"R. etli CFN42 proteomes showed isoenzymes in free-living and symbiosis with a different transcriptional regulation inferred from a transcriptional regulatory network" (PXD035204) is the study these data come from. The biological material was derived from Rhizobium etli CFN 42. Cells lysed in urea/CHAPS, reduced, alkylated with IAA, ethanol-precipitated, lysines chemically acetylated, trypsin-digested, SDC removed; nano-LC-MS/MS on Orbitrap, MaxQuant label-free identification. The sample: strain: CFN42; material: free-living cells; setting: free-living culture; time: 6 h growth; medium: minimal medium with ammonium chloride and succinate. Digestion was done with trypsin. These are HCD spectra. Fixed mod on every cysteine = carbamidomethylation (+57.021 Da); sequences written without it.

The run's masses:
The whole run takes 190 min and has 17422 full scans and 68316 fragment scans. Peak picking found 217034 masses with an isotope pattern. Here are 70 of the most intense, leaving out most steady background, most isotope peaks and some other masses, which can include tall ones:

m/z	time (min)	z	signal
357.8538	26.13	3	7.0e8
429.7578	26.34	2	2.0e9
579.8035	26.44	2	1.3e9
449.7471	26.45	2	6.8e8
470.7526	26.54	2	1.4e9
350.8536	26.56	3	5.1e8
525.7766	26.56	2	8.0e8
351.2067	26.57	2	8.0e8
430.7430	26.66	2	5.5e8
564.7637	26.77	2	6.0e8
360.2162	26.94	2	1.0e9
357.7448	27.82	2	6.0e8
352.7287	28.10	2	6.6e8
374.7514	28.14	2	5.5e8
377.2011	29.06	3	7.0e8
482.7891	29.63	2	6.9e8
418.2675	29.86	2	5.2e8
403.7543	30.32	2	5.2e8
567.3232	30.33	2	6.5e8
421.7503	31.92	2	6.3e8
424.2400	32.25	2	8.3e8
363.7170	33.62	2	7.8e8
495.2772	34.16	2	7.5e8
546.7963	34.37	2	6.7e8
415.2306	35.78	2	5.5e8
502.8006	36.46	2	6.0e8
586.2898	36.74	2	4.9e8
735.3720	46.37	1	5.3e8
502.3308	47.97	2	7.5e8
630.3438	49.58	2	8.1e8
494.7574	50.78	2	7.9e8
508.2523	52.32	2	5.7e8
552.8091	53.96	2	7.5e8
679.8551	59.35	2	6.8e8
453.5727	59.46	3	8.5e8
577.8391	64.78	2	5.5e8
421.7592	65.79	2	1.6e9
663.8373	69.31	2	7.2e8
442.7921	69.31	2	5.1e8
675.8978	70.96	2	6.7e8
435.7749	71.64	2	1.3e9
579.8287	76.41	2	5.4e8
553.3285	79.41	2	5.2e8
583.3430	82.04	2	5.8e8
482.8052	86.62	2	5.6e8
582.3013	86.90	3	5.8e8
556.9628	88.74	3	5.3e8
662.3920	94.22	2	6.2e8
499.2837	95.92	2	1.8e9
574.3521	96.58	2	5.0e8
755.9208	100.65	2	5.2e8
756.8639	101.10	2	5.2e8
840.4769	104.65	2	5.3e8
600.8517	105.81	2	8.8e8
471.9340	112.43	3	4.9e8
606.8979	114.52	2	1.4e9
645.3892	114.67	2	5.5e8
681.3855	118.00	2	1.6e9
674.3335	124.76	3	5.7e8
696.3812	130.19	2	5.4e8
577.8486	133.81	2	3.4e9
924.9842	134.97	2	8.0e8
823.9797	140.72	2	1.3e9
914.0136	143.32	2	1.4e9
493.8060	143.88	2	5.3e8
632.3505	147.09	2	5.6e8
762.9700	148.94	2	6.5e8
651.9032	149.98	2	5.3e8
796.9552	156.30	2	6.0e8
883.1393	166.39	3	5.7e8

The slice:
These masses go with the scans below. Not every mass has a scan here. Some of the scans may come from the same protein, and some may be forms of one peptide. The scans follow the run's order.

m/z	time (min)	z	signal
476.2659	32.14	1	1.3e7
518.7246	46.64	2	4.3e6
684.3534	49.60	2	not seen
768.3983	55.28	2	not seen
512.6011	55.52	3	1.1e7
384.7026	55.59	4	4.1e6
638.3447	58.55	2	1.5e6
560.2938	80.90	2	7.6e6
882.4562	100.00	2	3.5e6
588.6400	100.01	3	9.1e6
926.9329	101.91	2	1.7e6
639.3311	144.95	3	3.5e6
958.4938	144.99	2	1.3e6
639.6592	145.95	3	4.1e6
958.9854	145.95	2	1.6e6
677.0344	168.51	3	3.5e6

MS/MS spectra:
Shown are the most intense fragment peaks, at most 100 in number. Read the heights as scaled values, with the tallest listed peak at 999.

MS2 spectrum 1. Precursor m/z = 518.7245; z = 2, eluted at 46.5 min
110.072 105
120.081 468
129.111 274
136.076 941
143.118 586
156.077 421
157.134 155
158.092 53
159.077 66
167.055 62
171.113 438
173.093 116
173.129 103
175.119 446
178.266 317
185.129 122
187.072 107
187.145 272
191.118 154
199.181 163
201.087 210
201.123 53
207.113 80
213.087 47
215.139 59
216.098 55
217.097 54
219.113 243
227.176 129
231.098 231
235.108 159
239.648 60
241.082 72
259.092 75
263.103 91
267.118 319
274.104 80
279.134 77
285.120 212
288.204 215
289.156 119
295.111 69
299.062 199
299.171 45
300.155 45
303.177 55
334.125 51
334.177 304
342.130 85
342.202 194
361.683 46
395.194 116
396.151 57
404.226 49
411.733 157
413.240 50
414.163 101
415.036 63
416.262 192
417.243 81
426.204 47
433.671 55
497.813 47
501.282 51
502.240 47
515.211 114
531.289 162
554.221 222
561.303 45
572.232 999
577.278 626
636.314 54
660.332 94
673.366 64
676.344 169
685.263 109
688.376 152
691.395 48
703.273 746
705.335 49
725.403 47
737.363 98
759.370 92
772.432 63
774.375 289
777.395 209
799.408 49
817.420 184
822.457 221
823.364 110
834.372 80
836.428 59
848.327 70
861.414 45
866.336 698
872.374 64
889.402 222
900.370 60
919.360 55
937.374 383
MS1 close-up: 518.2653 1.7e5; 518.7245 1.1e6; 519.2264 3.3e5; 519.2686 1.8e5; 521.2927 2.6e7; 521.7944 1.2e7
Peak assignments: 156.08 = y1+, 285.12 = y2+, 414.16 = y3+, 515.21 = y4+, 572.23 = y5+, 703.27 = y6+, 866.34 = y7+, 433.67 = y7++, 937.37 = y8+, 171.11 = b2+, 334.18 = b3+, 396.15 = y3-H2O+, 554.22 = y5-H2O+, 685.26 = y6-H2O+, 848.33 = y7-H2O+, 919.36 = y8-H2O+, 143.12 = a2+, 110.07 = imm(H), 136.08 = imm(Y)
Match: VAYMGTEEH
Estimated confidence: very high, 99%
Protein: Probable branched-chain amino acid ABC transporter, ATP-binding protein (RHE_PE00276, Q2K0R5)

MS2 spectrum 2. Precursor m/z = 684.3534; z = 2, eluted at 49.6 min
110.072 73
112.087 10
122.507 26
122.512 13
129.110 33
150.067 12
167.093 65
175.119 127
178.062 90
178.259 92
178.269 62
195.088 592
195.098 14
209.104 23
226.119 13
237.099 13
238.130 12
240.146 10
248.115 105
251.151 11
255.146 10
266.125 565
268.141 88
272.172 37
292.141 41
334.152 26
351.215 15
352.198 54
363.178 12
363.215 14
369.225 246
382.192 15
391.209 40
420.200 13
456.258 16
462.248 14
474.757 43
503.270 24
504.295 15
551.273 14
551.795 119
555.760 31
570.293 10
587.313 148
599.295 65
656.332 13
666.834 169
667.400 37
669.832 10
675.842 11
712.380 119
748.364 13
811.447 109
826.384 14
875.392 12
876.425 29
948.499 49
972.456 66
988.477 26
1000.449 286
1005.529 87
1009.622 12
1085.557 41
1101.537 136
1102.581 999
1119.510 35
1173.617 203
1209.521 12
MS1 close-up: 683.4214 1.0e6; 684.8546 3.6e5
Peak assignments: 175.12 = y1+, 599.30 = y4+, 712.38 = y5+, 811.45 = y6+, 948.50 = y7+, 474.76 = y7++, 1005.53 = y8+, 503.27 = y8++, 1102.58 = y9+, 551.80 = y9++, 1173.62 = y10+, 587.31 = y10++, 195.09 = b2+, 266.13 = b3+, 363.18 = b4+, 420.20 = b5+, 656.33 = b7+, 1085.56 = y9-NH3+, 248.12 = b3-H2O+, 167.09 = a2+, 238.13 = a3+, 675.84 = prec-NH3++, 209.10 = HA internal, 226.12 = APG internal, 292.14 = PGH internal, 391.21 = PGHV internal, 504.30 = PGHVI internal, 110.07 = imm(H), 112.09 = imm(R-NH3)
Match: GHAPGHVIYFNR
Estimated confidence: very high, 99%
Protein: Hydrolase protein (RHE_CH03013, Q2K5V6)

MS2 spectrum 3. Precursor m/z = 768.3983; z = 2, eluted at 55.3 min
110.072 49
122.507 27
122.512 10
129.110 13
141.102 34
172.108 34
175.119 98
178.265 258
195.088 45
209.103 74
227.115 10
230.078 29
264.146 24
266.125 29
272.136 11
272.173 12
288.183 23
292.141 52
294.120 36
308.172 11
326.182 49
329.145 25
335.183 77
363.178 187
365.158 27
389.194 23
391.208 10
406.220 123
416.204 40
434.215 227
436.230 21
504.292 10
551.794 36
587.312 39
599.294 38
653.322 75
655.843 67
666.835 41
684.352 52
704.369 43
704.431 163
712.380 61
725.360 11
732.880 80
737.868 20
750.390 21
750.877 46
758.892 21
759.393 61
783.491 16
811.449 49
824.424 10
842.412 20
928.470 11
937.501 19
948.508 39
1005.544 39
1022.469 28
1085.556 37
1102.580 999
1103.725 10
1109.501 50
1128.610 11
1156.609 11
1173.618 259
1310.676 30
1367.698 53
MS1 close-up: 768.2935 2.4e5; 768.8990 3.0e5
Relative to scan 2, this peptide measures about 168.09 Da heavier. Recurring here: that scan's y4+, y5+, y6+, y7+, y9+, y9++, y10+ and y10++. Moved by the same mass: scan 2's b2+ to 363.18 (b4+ here), b3+ to 434.22 (b5+ here), b7+ to 824.42 (b9+ here).
Peak assignments: 175.12 = y1+, 436.23 = y3+, 599.29 = y4+, 712.38 = y5+, 811.45 = y6+, 948.51 = y7+, 1102.58 = y9+, 551.79 = y9++, 1173.62 = y10+, 587.31 = y10++, 1310.68 = y11+, 655.84 = y11++, 1367.70 = y12+, 684.35 = y12++, 732.88 = y13++, 363.18 = b4+, 434.22 = b5+, 824.42 = b9+, 937.50 = b10+, 272.14 = y2-NH3+, 1085.56 = y9-NH3+, 416.20 = b5-H2O+, 141.10 = a2+, 335.18 = a4+, 406.22 = a5+, 759.39 = prec-H2O++, 195.09 = GH internal, 209.10 = HA internal, 266.13 = GHA internal, 292.14 = PGH internal, 391.21 = PGHV internal, 504.29 = PGHVI internal, 110.07 = imm(H)
Match: APGHAPGHVIYFNR
Estimated confidence: very high, 99%
Protein: Hydrolase protein (RHE_CH03013, Q2K5V6)

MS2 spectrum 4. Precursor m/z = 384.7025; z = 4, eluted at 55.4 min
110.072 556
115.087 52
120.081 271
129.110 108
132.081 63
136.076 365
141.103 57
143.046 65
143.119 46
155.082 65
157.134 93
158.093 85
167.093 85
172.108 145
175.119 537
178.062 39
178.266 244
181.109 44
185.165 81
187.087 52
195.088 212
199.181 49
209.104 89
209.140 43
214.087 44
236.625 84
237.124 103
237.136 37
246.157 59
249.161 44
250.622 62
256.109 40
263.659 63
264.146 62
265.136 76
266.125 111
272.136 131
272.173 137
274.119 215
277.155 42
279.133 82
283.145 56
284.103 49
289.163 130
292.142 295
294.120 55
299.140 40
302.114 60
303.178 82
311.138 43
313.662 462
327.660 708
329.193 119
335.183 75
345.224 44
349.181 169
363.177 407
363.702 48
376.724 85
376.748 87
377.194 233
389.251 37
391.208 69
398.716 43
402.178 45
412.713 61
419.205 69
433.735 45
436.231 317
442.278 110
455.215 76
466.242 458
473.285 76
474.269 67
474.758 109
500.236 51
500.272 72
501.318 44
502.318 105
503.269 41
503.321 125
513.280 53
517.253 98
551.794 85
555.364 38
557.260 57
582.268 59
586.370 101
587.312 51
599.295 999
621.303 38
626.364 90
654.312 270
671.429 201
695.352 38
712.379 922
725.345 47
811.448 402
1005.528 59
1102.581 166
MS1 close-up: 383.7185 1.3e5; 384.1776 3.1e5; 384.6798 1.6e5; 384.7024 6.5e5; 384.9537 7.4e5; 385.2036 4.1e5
Same neutral mass as scan 3, in a different charge state and at about the same time. Shared peaks include that scan's y1+, y3+, y4+, y5+, y6+, y9+, y9++ and y10++.
Peak assignments: 175.12 = y1+, 289.16 = y2+, 436.23 = y3+, 599.30 = y4+, 712.38 = y5+, 811.45 = y6+, 474.76 = y7++, 1005.53 = y8+, 503.27 = y8++, 1102.58 = y9+, 551.79 = y9++, 587.31 = y10++, 363.18 = b4+, 725.35 = b8+, 412.71 = b9++, 158.09 = y1-NH3+, 272.14 = y2-NH3+, 419.21 = y3-NH3+, 582.27 = y4-NH3+, 695.35 = y5-NH3+, 466.24 = y7-NH3++, 141.10 = a2+, 335.18 = a4+, 155.08 = PG internal, 167.09 = GH-CO internal, 181.11 = HA-CO internal, 195.09 = GH internal, 209.10 = HA internal, 209.14 = HV-CO internal, 237.14 = HV internal, 249.16 = IY-CO internal, 266.13 = GHA internal, 277.16 = IY internal, 283.15 = YF-CO internal, 292.14 = PGH internal, 311.14 = YF internal, 391.21 = PGHV internal, 513.28 = HVIY internal, 517.25 = PGHAPG internal, 110.07 = imm(H), 120.08 = imm(F), 136.08 = imm(Y)
Match: APGHAPGHVIYFNR
Estimated confidence: very high, 99%
Protein: Hydrolase protein (RHE_CH03013, Q2K5V6)

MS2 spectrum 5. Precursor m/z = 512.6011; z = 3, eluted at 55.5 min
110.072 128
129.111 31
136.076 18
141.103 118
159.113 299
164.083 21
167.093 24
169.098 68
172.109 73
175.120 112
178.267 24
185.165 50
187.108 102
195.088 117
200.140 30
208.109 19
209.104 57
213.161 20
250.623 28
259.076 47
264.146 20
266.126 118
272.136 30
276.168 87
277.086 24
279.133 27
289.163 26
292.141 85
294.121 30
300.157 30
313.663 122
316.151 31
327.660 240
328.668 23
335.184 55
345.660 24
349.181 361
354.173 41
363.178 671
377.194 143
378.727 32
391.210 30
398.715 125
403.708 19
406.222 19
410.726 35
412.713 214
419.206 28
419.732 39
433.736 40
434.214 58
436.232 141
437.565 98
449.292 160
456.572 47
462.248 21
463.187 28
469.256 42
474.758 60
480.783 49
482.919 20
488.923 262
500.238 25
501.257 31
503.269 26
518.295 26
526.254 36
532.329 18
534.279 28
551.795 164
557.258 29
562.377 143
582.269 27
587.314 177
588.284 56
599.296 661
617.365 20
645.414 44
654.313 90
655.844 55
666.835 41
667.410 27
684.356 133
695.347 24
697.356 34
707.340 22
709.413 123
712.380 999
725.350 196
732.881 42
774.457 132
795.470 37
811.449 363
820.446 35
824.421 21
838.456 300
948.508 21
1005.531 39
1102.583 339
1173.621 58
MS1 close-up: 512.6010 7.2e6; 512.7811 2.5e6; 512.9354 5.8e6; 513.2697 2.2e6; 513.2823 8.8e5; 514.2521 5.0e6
Same neutral mass as scan 3, at another charge and at about the same time. Recurring here: that scan's y7+, y9+, y9++, y10+, y10++, y11++, y12++ and y13++.
Peak assignments: 175.12 = y1+, 289.16 = y2+, 436.23 = y3+, 599.30 = y4+, 712.38 = y5+, 811.45 = y6+, 948.51 = y7+, 474.76 = y7++, 1005.53 = y8+, 503.27 = y8++, 1102.58 = y9+, 551.80 = y9++, 1173.62 = y10+, 587.31 = y10++, 655.84 = y11++, 437.57 = y11+++, 684.36 = y12++, 456.57 = y12+++, 732.88 = y13++, 488.92 = y13+++, 169.10 = b2+, 363.18 = b4+, 434.21 = b5+, 725.35 = b8+, 824.42 = b9+, 412.71 = b9++, 469.26 = b10++, 272.14 = y2-NH3+, 419.21 = y3-NH3+, 582.27 = y4-NH3+, 695.35 = y5-NH3+, 208.11 = b3-H2O+, 707.34 = b8-H2O+, 354.17 = b8-H2O++, 403.71 = b9-H2O++, 141.10 = a2+, 335.18 = a4+, 406.22 = a5+, 697.36 = a8+, 167.09 = GH-CO internal, 185.17 = VI-CO internal, 195.09 = GH internal, 209.10 = HA internal, 213.16 = VI internal, 266.13 = GHA internal, 292.14 = PGH internal, 391.21 = PGHV internal, 110.07 = imm(H), 136.08 = imm(Y)
Match: APGHAPGHVIYFNR
Estimated confidence: very high, 99%
Protein: Hydrolase protein (RHE_CH03013, Q2K5V6)

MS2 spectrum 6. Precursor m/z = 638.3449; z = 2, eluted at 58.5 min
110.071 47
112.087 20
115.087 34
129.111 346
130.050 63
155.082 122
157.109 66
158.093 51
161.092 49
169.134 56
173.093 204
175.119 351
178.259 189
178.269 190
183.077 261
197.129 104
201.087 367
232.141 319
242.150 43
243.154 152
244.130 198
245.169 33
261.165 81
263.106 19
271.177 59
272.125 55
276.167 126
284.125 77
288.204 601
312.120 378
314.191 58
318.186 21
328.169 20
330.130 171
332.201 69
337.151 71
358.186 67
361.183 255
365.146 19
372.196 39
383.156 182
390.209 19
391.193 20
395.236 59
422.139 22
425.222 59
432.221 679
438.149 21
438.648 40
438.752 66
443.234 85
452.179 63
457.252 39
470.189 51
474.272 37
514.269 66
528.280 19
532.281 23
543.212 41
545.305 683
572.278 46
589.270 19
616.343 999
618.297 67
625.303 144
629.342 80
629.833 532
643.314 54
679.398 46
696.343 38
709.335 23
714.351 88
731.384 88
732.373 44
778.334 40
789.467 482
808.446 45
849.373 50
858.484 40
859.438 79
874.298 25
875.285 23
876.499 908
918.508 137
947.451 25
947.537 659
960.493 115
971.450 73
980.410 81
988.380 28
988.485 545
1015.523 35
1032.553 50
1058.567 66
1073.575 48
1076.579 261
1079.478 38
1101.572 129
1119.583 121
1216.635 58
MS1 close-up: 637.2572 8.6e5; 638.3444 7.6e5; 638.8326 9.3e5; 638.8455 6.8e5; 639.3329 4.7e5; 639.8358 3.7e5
Peak assignments: 175.12 = y1+, 288.20 = y2+, 545.31 = y4+, 918.51 = y7+, 1032.55 = y8+, 1119.58 = y9+, 358.19 = b3+, 618.30 = b5+, 731.38 = b6+, 859.44 = b7+, 988.49 = b8+, 1101.57 = b9+, 157.11 = y1-H2O+, 158.09 = y1-NH3+, 271.18 = y2-NH3+, 528.28 = y4-NH3+, 1015.52 = y8-NH3+, 714.35 = b6-NH3+, 960.49 = a8+, 1073.58 = a9+, 629.34 = prec-H2O++, 629.83 = prec-NH3++, 112.09 = imm(R-NH3)
Match: RSNPYLQEIR
Estimated confidence: very high, 99%
Protein: Hydrolase protein (RHE_CH03013, Q2K5V6)

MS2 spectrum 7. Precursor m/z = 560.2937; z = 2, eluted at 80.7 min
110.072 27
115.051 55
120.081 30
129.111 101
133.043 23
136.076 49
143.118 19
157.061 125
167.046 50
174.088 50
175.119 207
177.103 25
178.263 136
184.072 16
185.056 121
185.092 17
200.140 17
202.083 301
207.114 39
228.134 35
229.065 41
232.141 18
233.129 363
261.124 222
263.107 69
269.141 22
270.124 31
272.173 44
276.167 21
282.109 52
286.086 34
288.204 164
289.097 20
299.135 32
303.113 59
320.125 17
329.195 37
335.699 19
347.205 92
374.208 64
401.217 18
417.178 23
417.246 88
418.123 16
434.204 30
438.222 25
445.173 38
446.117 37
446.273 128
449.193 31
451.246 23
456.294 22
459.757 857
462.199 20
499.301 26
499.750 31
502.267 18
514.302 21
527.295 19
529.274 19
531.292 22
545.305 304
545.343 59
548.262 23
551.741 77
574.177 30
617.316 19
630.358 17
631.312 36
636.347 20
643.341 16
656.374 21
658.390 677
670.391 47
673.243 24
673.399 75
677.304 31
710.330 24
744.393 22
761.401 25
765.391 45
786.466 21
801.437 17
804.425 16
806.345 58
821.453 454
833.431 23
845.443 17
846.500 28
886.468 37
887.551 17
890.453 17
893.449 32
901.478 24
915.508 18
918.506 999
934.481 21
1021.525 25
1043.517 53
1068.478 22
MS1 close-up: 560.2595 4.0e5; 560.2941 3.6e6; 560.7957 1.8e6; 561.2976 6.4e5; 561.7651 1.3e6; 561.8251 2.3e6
Relative to scan 6, the neutral mass is about 156.10 Da lighter. The peaks in common include that scan's y1+, y2+, y4+ and y7+. Moved by the same mass: scan 6's b3+ to 202.08 (b2+ here), b5+ to 462.20 (b4+ here).
Peak assignments: 175.12 = y1+, 288.20 = y2+, 417.25 = y3+, 545.31 = y4+, 658.39 = y5+, 821.45 = y6+, 918.51 = y7+, 459.76 = y7++, 202.08 = b2+, 299.14 = b3+, 462.20 = b4+, 527.30 = y4-H2O+, 804.43 = y6-NH3+, 901.48 = y7-NH3+, 451.25 = y7-NH3++, 184.07 = b2-H2O+, 185.06 = b2-NH3+, 282.11 = b3-NH3+, 445.17 = b4-NH3+, 174.09 = a2+, 434.20 = a4+, 233.13 = PY-CO internal, 261.12 = PY internal, 374.21 = PYL internal, 502.27 = PYLQ internal, 631.31 = PYLQE internal, 744.39 = PYLQEI internal, 136.08 = imm(Y)
Match: SNPYLQEIR
Estimated confidence: very high, 99%
Protein: Hydrolase protein (RHE_CH03013, Q2K5V6)

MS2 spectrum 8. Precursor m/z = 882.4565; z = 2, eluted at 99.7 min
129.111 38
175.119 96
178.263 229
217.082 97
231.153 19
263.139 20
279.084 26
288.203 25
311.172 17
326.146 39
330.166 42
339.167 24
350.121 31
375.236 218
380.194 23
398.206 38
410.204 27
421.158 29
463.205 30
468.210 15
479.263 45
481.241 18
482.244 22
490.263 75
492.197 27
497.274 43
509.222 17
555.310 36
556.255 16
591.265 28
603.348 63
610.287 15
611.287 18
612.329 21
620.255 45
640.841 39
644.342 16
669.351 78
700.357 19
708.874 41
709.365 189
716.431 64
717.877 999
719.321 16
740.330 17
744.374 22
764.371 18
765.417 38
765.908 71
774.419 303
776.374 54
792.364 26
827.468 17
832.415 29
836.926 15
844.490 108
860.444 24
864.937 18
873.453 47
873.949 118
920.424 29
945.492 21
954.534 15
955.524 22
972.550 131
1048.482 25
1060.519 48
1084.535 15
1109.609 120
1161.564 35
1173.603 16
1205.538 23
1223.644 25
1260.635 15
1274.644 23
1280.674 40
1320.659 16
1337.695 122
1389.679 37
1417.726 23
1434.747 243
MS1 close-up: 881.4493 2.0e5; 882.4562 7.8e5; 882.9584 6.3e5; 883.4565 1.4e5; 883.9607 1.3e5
Peak assignments: 175.12 = y1+, 288.20 = y2+, 375.24 = y3+, 490.26 = y4+, 603.35 = y5+, 716.43 = y6+, 844.49 = y7+, 972.55 = y8+, 1109.61 = y9+, 555.31 = y9++, 1223.64 = y10+, 612.33 = y10++, 1280.67 = y11+, 640.84 = y11++, 1337.70 = y12+, 669.35 = y12++, 1434.75 = y13+, 717.88 = y13++, 774.42 = y14++, 217.08 = b2+, 330.17 = b3+, 792.36 = b8+, 920.42 = b9+, 1048.48 = b10+, 1161.56 = b11+, 1274.64 = b12+, 1389.68 = b13+, 827.47 = y7-NH3+, 954.53 = y8-H2O+, 955.52 = y8-NH3+, 1320.66 = y12-NH3+, 1417.73 = y13-NH3+, 708.87 = y13-H2O++, 709.37 = y13-NH3++, 765.42 = y14-H2O++, 765.91 = y14-NH3++, 764.37 = a8+, 873.45 = prec-H2O++, 873.95 = prec-NH3++, 326.15 = PGGN internal, 463.21 = PGGNH internal, 591.27 = PGGNHQ internal
Match: TDLPGGNHQQLLDSIR
Estimated confidence: very high, 99%
Protein: Hydrolase protein (RHE_CH03013, Q2K5V6)

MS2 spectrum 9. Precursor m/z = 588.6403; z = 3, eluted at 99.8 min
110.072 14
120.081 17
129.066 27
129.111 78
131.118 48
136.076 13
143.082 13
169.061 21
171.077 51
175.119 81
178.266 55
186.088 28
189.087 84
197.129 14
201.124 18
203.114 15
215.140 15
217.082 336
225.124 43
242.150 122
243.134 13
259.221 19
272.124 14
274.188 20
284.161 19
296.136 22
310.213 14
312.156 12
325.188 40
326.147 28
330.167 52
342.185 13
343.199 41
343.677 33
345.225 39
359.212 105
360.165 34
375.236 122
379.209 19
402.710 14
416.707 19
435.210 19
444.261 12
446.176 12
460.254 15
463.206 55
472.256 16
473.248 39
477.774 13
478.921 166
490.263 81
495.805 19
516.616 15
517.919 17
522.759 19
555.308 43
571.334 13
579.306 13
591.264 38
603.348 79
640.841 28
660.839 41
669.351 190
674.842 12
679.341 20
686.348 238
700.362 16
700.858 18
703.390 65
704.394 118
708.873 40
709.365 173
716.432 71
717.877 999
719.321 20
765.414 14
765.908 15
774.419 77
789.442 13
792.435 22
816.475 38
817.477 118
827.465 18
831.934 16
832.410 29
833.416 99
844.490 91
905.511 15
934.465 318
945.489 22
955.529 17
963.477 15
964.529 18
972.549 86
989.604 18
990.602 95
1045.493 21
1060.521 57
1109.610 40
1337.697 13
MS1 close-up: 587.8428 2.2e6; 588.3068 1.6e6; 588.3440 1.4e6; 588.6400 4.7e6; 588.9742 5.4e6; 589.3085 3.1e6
Same neutral mass as scan 8, in a different charge state and at about the same time. Recurring here: that scan's y8+, y9+, y9++, y11++, y12+, y12++, y13++ and y14++.
Peak assignments: 175.12 = y1+, 375.24 = y3+, 490.26 = y4+, 603.35 = y5+, 716.43 = y6+, 844.49 = y7+, 972.55 = y8+, 1109.61 = y9+, 555.31 = y9++, 640.84 = y11++, 1337.70 = y12+, 669.35 = y12++, 717.88 = y13++, 478.92 = y13+++, 774.42 = y14++, 516.62 = y14+++, 831.93 = y15++, 217.08 = b2+, 330.17 = b3+, 472.26 = y4-H2O+, 827.47 = y7-NH3+, 955.53 = y8-NH3+, 477.77 = y8-H2O++, 660.84 = y12-NH3++, 708.87 = y13-H2O++, 709.37 = y13-NH3++, 765.41 = y14-H2O++, 765.91 = y14-NH3++, 312.16 = b3-H2O+, 189.09 = a2+, 201.12 = SI internal, 242.15 = QL internal, 325.19 = LPGG internal, 326.15 = PGGN internal, 463.21 = PGGNH internal, 591.26 = PGGNHQ internal, 110.07 = imm(H)
Match: TDLPGGNHQQLLDSIR
Estimated confidence: very high, 99%
Protein: Hydrolase protein (RHE_CH03013, Q2K5V6)

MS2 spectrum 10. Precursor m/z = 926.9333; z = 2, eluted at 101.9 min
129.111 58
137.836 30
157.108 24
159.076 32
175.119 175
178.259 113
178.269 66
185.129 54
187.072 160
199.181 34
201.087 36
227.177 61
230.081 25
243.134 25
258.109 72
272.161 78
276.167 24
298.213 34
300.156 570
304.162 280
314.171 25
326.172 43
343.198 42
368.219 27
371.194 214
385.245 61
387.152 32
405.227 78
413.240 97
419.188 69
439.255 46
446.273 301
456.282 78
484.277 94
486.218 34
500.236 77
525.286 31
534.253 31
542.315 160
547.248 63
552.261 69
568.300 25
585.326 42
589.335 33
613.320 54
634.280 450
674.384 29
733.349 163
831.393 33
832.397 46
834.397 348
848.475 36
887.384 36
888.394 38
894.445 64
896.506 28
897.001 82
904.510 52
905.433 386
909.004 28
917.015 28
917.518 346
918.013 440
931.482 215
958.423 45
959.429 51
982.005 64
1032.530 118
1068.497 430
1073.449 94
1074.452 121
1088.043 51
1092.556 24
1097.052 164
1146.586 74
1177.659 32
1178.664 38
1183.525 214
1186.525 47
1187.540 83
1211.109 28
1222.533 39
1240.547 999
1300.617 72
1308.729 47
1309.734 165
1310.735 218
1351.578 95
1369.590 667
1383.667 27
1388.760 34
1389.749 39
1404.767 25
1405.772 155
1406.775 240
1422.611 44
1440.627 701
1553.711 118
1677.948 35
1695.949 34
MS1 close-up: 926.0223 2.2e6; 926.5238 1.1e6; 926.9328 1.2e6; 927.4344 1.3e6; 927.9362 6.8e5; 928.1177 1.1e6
Peak assignments: 175.12 = y1+, 304.16 = y2+, 419.19 = y3+, 547.25 = y4+, 634.28 = y5+, 733.35 = y6+, 834.40 = y7+, 905.43 = y8+, 1068.50 = y9+, 1183.53 = y10+, 1240.55 = y11+, 1369.59 = y12+, 1440.63 = y13+, 1553.71 = y14+, 187.07 = b2+, 300.16 = b3+, 413.24 = b4+, 484.28 = b5+, 613.32 = b6+, 157.11 = y1-H2O+, 1222.53 = y11-H2O+, 1351.58 = y12-H2O+, 1422.61 = y13-H2O+, 159.08 = a2+, 272.16 = a3+, 385.25 = a4+, 456.28 = a5+, 585.33 = a6+, 185.13 = LA internal, 199.18 = IL-CO internal, 201.09 = AE internal, 227.18 = IL internal, 243.13 = EI internal, 258.11 = AEG internal, 298.21 = ILA internal, 314.17 = LAE internal, 371.19 = LAEG internal
Match: GEILAEGDYATVSQDER
Estimated confidence: very high, 99%
Protein: Probable branched-chain amino acid ABC transporter, ATP-binding protein (RHE_PE00276, Q2K0R5)

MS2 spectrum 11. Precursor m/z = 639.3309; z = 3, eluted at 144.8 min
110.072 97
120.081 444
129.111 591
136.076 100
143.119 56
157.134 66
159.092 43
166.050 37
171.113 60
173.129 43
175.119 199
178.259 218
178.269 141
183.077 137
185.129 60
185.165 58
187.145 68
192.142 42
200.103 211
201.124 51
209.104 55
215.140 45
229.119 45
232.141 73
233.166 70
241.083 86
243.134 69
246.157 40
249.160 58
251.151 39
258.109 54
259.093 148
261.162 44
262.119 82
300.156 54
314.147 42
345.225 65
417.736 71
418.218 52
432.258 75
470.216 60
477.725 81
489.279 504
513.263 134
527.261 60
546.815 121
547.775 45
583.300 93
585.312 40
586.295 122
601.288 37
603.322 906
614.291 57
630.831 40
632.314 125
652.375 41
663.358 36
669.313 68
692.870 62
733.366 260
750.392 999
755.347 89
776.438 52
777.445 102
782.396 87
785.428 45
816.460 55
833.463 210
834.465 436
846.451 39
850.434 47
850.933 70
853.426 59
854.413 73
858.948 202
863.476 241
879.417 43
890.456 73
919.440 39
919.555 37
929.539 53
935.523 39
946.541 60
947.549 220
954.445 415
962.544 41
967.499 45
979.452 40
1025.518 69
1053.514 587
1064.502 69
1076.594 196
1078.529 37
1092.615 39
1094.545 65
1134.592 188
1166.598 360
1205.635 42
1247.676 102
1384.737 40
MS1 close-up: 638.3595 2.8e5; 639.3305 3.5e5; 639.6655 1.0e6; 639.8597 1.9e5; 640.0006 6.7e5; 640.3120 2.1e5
Peak assignments: 175.12 = y1+, 232.14 = y2+, 345.23 = y3+, 432.26 = y4+, 489.28 = y5+, 603.32 = y6+, 750.39 = y7+, 863.48 = y8+, 962.54 = y9+, 1134.59 = y11+, 1247.68 = y12+, 1384.74 = y13+, 692.87 = y13++, 858.95 = y16++, 200.10 = b2+, 314.15 = b3+, 669.31 = b6+, 782.40 = b7+, 954.45 = b9+, 477.73 = b9++, 1053.51 = b10+, 527.26 = b10++, 1166.60 = b11+, 585.31 = y6-H2O+, 586.30 = y6-NH3+, 733.37 = y7-NH3+, 846.45 = y8-NH3+, 850.43 = y16-NH3++, 183.08 = b2-NH3+, 1025.52 = a10+, 143.12 = LG-CO internal, 171.11 = LG internal, 173.13 = SI-CO internal, 201.12 = SI internal, 209.10 = AH internal, 233.17 = LF-CO internal, 251.15 = HL internal, 261.16 = LF internal, 262.12 = NF internal, 470.22 = NFAH internal, 110.07 = imm(H), 120.08 = imm(F), 850.93 = y16-NH3++ 13C
Match: AQNFAHLGDVLFNGSIGR
Estimated confidence: very high, 99%
Protein: Hydrolase protein (RHE_CH03013, Q2K5V6)

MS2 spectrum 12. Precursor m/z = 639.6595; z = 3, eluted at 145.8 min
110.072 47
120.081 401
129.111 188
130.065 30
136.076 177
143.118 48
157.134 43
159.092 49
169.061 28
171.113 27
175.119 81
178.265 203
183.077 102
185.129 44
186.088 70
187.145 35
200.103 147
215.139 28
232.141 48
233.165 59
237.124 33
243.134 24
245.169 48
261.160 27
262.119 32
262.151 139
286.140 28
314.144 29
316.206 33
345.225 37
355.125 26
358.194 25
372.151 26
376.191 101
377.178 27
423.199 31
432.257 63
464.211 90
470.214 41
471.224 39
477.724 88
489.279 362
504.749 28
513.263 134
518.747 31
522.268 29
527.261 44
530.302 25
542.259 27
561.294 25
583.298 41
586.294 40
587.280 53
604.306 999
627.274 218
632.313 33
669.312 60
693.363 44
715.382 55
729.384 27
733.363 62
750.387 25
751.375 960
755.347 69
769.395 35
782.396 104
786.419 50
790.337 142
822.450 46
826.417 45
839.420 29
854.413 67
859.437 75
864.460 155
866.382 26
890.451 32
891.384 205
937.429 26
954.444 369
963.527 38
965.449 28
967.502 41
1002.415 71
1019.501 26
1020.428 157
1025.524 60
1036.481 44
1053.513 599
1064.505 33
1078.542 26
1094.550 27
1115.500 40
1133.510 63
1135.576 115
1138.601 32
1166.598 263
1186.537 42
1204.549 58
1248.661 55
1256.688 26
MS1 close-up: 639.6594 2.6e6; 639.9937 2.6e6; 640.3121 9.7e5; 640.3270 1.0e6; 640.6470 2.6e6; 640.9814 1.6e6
Compared with scan 11, the neutral mass is about 0.99 Da heavier. The peaks in common include scan 11's b10+, b10++, b11+, y1+, y2+, y3+, y4+ and y5+. Moved by the same mass: that scan's y6+ to 604.31, y7+ to 751.38, y8+ to 864.46, y9+ to 963.53, y11+ to 1135.58.
Peak assignments: 175.12 = y1+, 232.14 = y2+, 345.23 = y3+, 432.26 = y4+, 489.28 = y5+, 604.31 = y6+, 751.38 = y7+, 376.19 = y7++, 864.46 = y8+, 963.53 = y9+, 1135.58 = y11+, 1248.66 = y12+, 693.36 = y13++, 859.44 = y16++, 200.10 = b2+, 314.14 = b3+, 669.31 = b6+, 782.40 = b7+, 839.42 = b8+, 954.44 = b9+, 477.72 = b9++, 1053.51 = b10+, 527.26 = b10++, 1166.60 = b11+, 586.29 = y6-H2O+, 587.28 = y6-NH3+, 733.36 = y7-H2O+, 183.08 = b2-NH3+, 1036.48 = b10-NH3+, 518.75 = b10-NH3++, 1025.52 = a10+, 1138.60 = a11+, 143.12 = LG-CO internal, 171.11 = LG internal, 233.17 = LF-CO internal, 261.16 = LF internal, 262.12 = NF internal, 286.14 = LGD internal, 423.20 = HLGD internal, 470.21 = NFAH internal, 110.07 = imm(H), 120.08 = imm(F)
Match: AQNFAHLGDVLFN(+0.98)GSIGR
Estimated confidence: very high, 99%
Protein: Hydrolase protein (RHE_CH03013, Q2K5V6)

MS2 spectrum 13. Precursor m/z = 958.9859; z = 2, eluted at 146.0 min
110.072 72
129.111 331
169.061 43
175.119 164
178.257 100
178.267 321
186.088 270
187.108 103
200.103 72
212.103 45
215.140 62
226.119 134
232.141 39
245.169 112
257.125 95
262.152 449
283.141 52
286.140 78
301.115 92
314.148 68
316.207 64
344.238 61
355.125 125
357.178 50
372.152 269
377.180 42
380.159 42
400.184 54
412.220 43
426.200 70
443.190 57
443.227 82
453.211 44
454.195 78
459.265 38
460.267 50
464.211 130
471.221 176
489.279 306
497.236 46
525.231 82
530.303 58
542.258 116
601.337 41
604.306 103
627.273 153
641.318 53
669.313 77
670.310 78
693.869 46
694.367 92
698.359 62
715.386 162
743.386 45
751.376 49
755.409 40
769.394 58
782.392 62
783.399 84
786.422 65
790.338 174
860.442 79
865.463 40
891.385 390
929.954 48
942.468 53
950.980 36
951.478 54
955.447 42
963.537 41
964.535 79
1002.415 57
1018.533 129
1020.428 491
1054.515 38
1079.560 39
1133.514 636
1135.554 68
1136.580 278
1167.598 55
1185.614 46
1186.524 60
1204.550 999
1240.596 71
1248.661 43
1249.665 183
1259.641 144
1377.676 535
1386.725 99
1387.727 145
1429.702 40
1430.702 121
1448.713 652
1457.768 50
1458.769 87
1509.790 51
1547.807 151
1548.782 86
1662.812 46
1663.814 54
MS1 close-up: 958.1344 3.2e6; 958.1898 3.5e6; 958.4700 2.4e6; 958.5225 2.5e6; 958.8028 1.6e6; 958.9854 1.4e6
The same neutral mass as scan 12, in a different charge state and at about the same time. Recurring here: that scan's b7+, y1+, y2+, y5+, y6+, y7+, y9+ and y12+.
Peak assignments: 175.12 = y1+, 232.14 = y2+, 489.28 = y5+, 604.31 = y6+, 751.38 = y7+, 963.54 = y9+, 1248.66 = y12+, 200.10 = b2+, 314.15 = b3+, 669.31 = b6+, 782.39 = b7+, 641.32 = a6+, 110.07 = imm(H)
Match: AQNFAHLGDVLFN(+0.98)GSIGR
Estimated confidence: moderate, 80%
Protein: Hydrolase protein (RHE_CH03013, Q2K5V6), if the peptide is right

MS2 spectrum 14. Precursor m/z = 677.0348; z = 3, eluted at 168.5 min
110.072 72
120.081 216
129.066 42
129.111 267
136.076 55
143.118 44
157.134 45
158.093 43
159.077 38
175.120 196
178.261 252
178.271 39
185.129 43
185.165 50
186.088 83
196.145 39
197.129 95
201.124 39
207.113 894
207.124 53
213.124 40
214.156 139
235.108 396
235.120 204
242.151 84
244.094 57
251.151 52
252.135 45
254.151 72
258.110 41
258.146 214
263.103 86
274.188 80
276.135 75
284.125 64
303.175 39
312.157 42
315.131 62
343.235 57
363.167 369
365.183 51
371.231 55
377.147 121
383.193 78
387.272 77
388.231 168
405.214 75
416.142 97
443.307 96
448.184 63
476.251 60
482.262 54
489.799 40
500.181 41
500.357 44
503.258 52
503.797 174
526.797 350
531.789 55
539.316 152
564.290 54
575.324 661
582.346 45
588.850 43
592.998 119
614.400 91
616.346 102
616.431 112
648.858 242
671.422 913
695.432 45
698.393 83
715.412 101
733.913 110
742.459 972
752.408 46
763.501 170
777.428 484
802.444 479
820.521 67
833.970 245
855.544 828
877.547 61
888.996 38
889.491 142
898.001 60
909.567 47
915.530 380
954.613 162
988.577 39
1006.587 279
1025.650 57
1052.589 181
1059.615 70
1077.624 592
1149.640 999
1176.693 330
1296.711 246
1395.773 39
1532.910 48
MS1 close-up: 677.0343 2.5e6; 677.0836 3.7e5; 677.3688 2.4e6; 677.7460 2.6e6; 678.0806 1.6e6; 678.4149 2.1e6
Peak assignments: 175.12 = y1+, 274.19 = y2+, 388.23 = y3+, 503.26 = y4+, 252.14 = y4++, 616.35 = y5+, 715.41 = y6+, 802.44 = y7+, 915.53 = y8+, 1052.59 = y9+, 526.80 = y9++, 1149.64 = y10+, 575.32 = y10++, 1296.71 = y11+, 648.86 = y11++, 1395.77 = y12+, 698.39 = y12++, 733.91 = y13++, 777.43 = y14++, 833.97 = y15++, 898.00 = y16++, 235.11 = b2+, 363.17 = b3+, 476.25 = b4+, 158.09 = y1-NH3+, 889.00 = y16-H2O++, 889.49 = y16-NH3++, 207.11 = a2+, 159.08 = SA internal, 201.12 = IS internal, 207.12 = PH-CO internal, 214.16 = QI-CO internal, 235.12 = PH internal, 242.15 = QI internal, 251.15 = HL internal, 258.15 = SAV internal, 276.14 = FQ internal, 371.23 = ISAV internal, 405.21 = SAVF internal, 110.07 = imm(H), 120.08 = imm(F)
Match: SFQISAVFPHLSVLDNVR
Estimated confidence: very high, 99%
Protein: Probable branched-chain amino acid ABC transporter, ATP-binding protein (RHE_PE00276, Q2K0R5)

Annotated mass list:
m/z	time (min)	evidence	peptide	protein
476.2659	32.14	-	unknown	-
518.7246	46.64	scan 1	VAYMGTEEH	Probable branched-chain amino acid ABC transporter, ATP-binding protein (Q2K0R5)
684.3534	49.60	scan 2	GHAPGHVIYFNR	Hydrolase protein (Q2K5V6)
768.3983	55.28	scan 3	APGHAPGHVIYFNR	Hydrolase protein (Q2K5V6)
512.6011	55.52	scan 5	APGHAPGHVIYFNR	Hydrolase protein (Q2K5V6)
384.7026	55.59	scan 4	APGHAPGHVIYFNR	Hydrolase protein (Q2K5V6)
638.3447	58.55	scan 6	RSNPYLQEIR	Hydrolase protein (Q2K5V6)
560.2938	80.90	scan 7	SNPYLQEIR	Hydrolase protein (Q2K5V6)
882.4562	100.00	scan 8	TDLPGGNHQQLLDSIR	Hydrolase protein (Q2K5V6)
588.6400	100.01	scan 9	TDLPGGNHQQLLDSIR	Hydrolase protein (Q2K5V6)
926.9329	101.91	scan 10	GEILAEGDYATVSQDER	Probable branched-chain amino acid ABC transporter, ATP-binding protein (Q2K0R5)
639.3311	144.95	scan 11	AQNFAHLGDVLFNGSIGR	Hydrolase protein (Q2K5V6)
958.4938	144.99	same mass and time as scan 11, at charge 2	AQNFAHLGDVLFNGSIGR	Hydrolase protein (Q2K5V6)
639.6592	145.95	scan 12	AQNFAHLGDVLFN(+0.98)GSIGR	Hydrolase protein (Q2K5V6)
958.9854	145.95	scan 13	AQNFAHLGDVLFN(+0.98)GSIGR (uncertain)	Hydrolase protein (Q2K5V6), if the peptide is right
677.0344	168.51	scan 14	SFQISAVFPHLSVLDNVR	Probable branched-chain amino acid ABC transporter, ATP-binding protein (Q2K0R5)

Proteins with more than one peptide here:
- Scans 1, 10 and 14: 3 peptides of Probable branched-chain amino acid ABC transporter, ATP-binding protein (RHE_PE00276, Q2K0R5). These scans cover residues 95-112, 233-249 and 252-260 of its 260 residues.
- Scans 2, 3, 4, 5, 6, 7, 8, 9, 11 and 12: 6 peptides of Hydrolase protein (RHE_CH03013, Q2K5V6). These scans cover residues 132-179 and 206-215 of its 230 residues. Scan 13 may belong here too.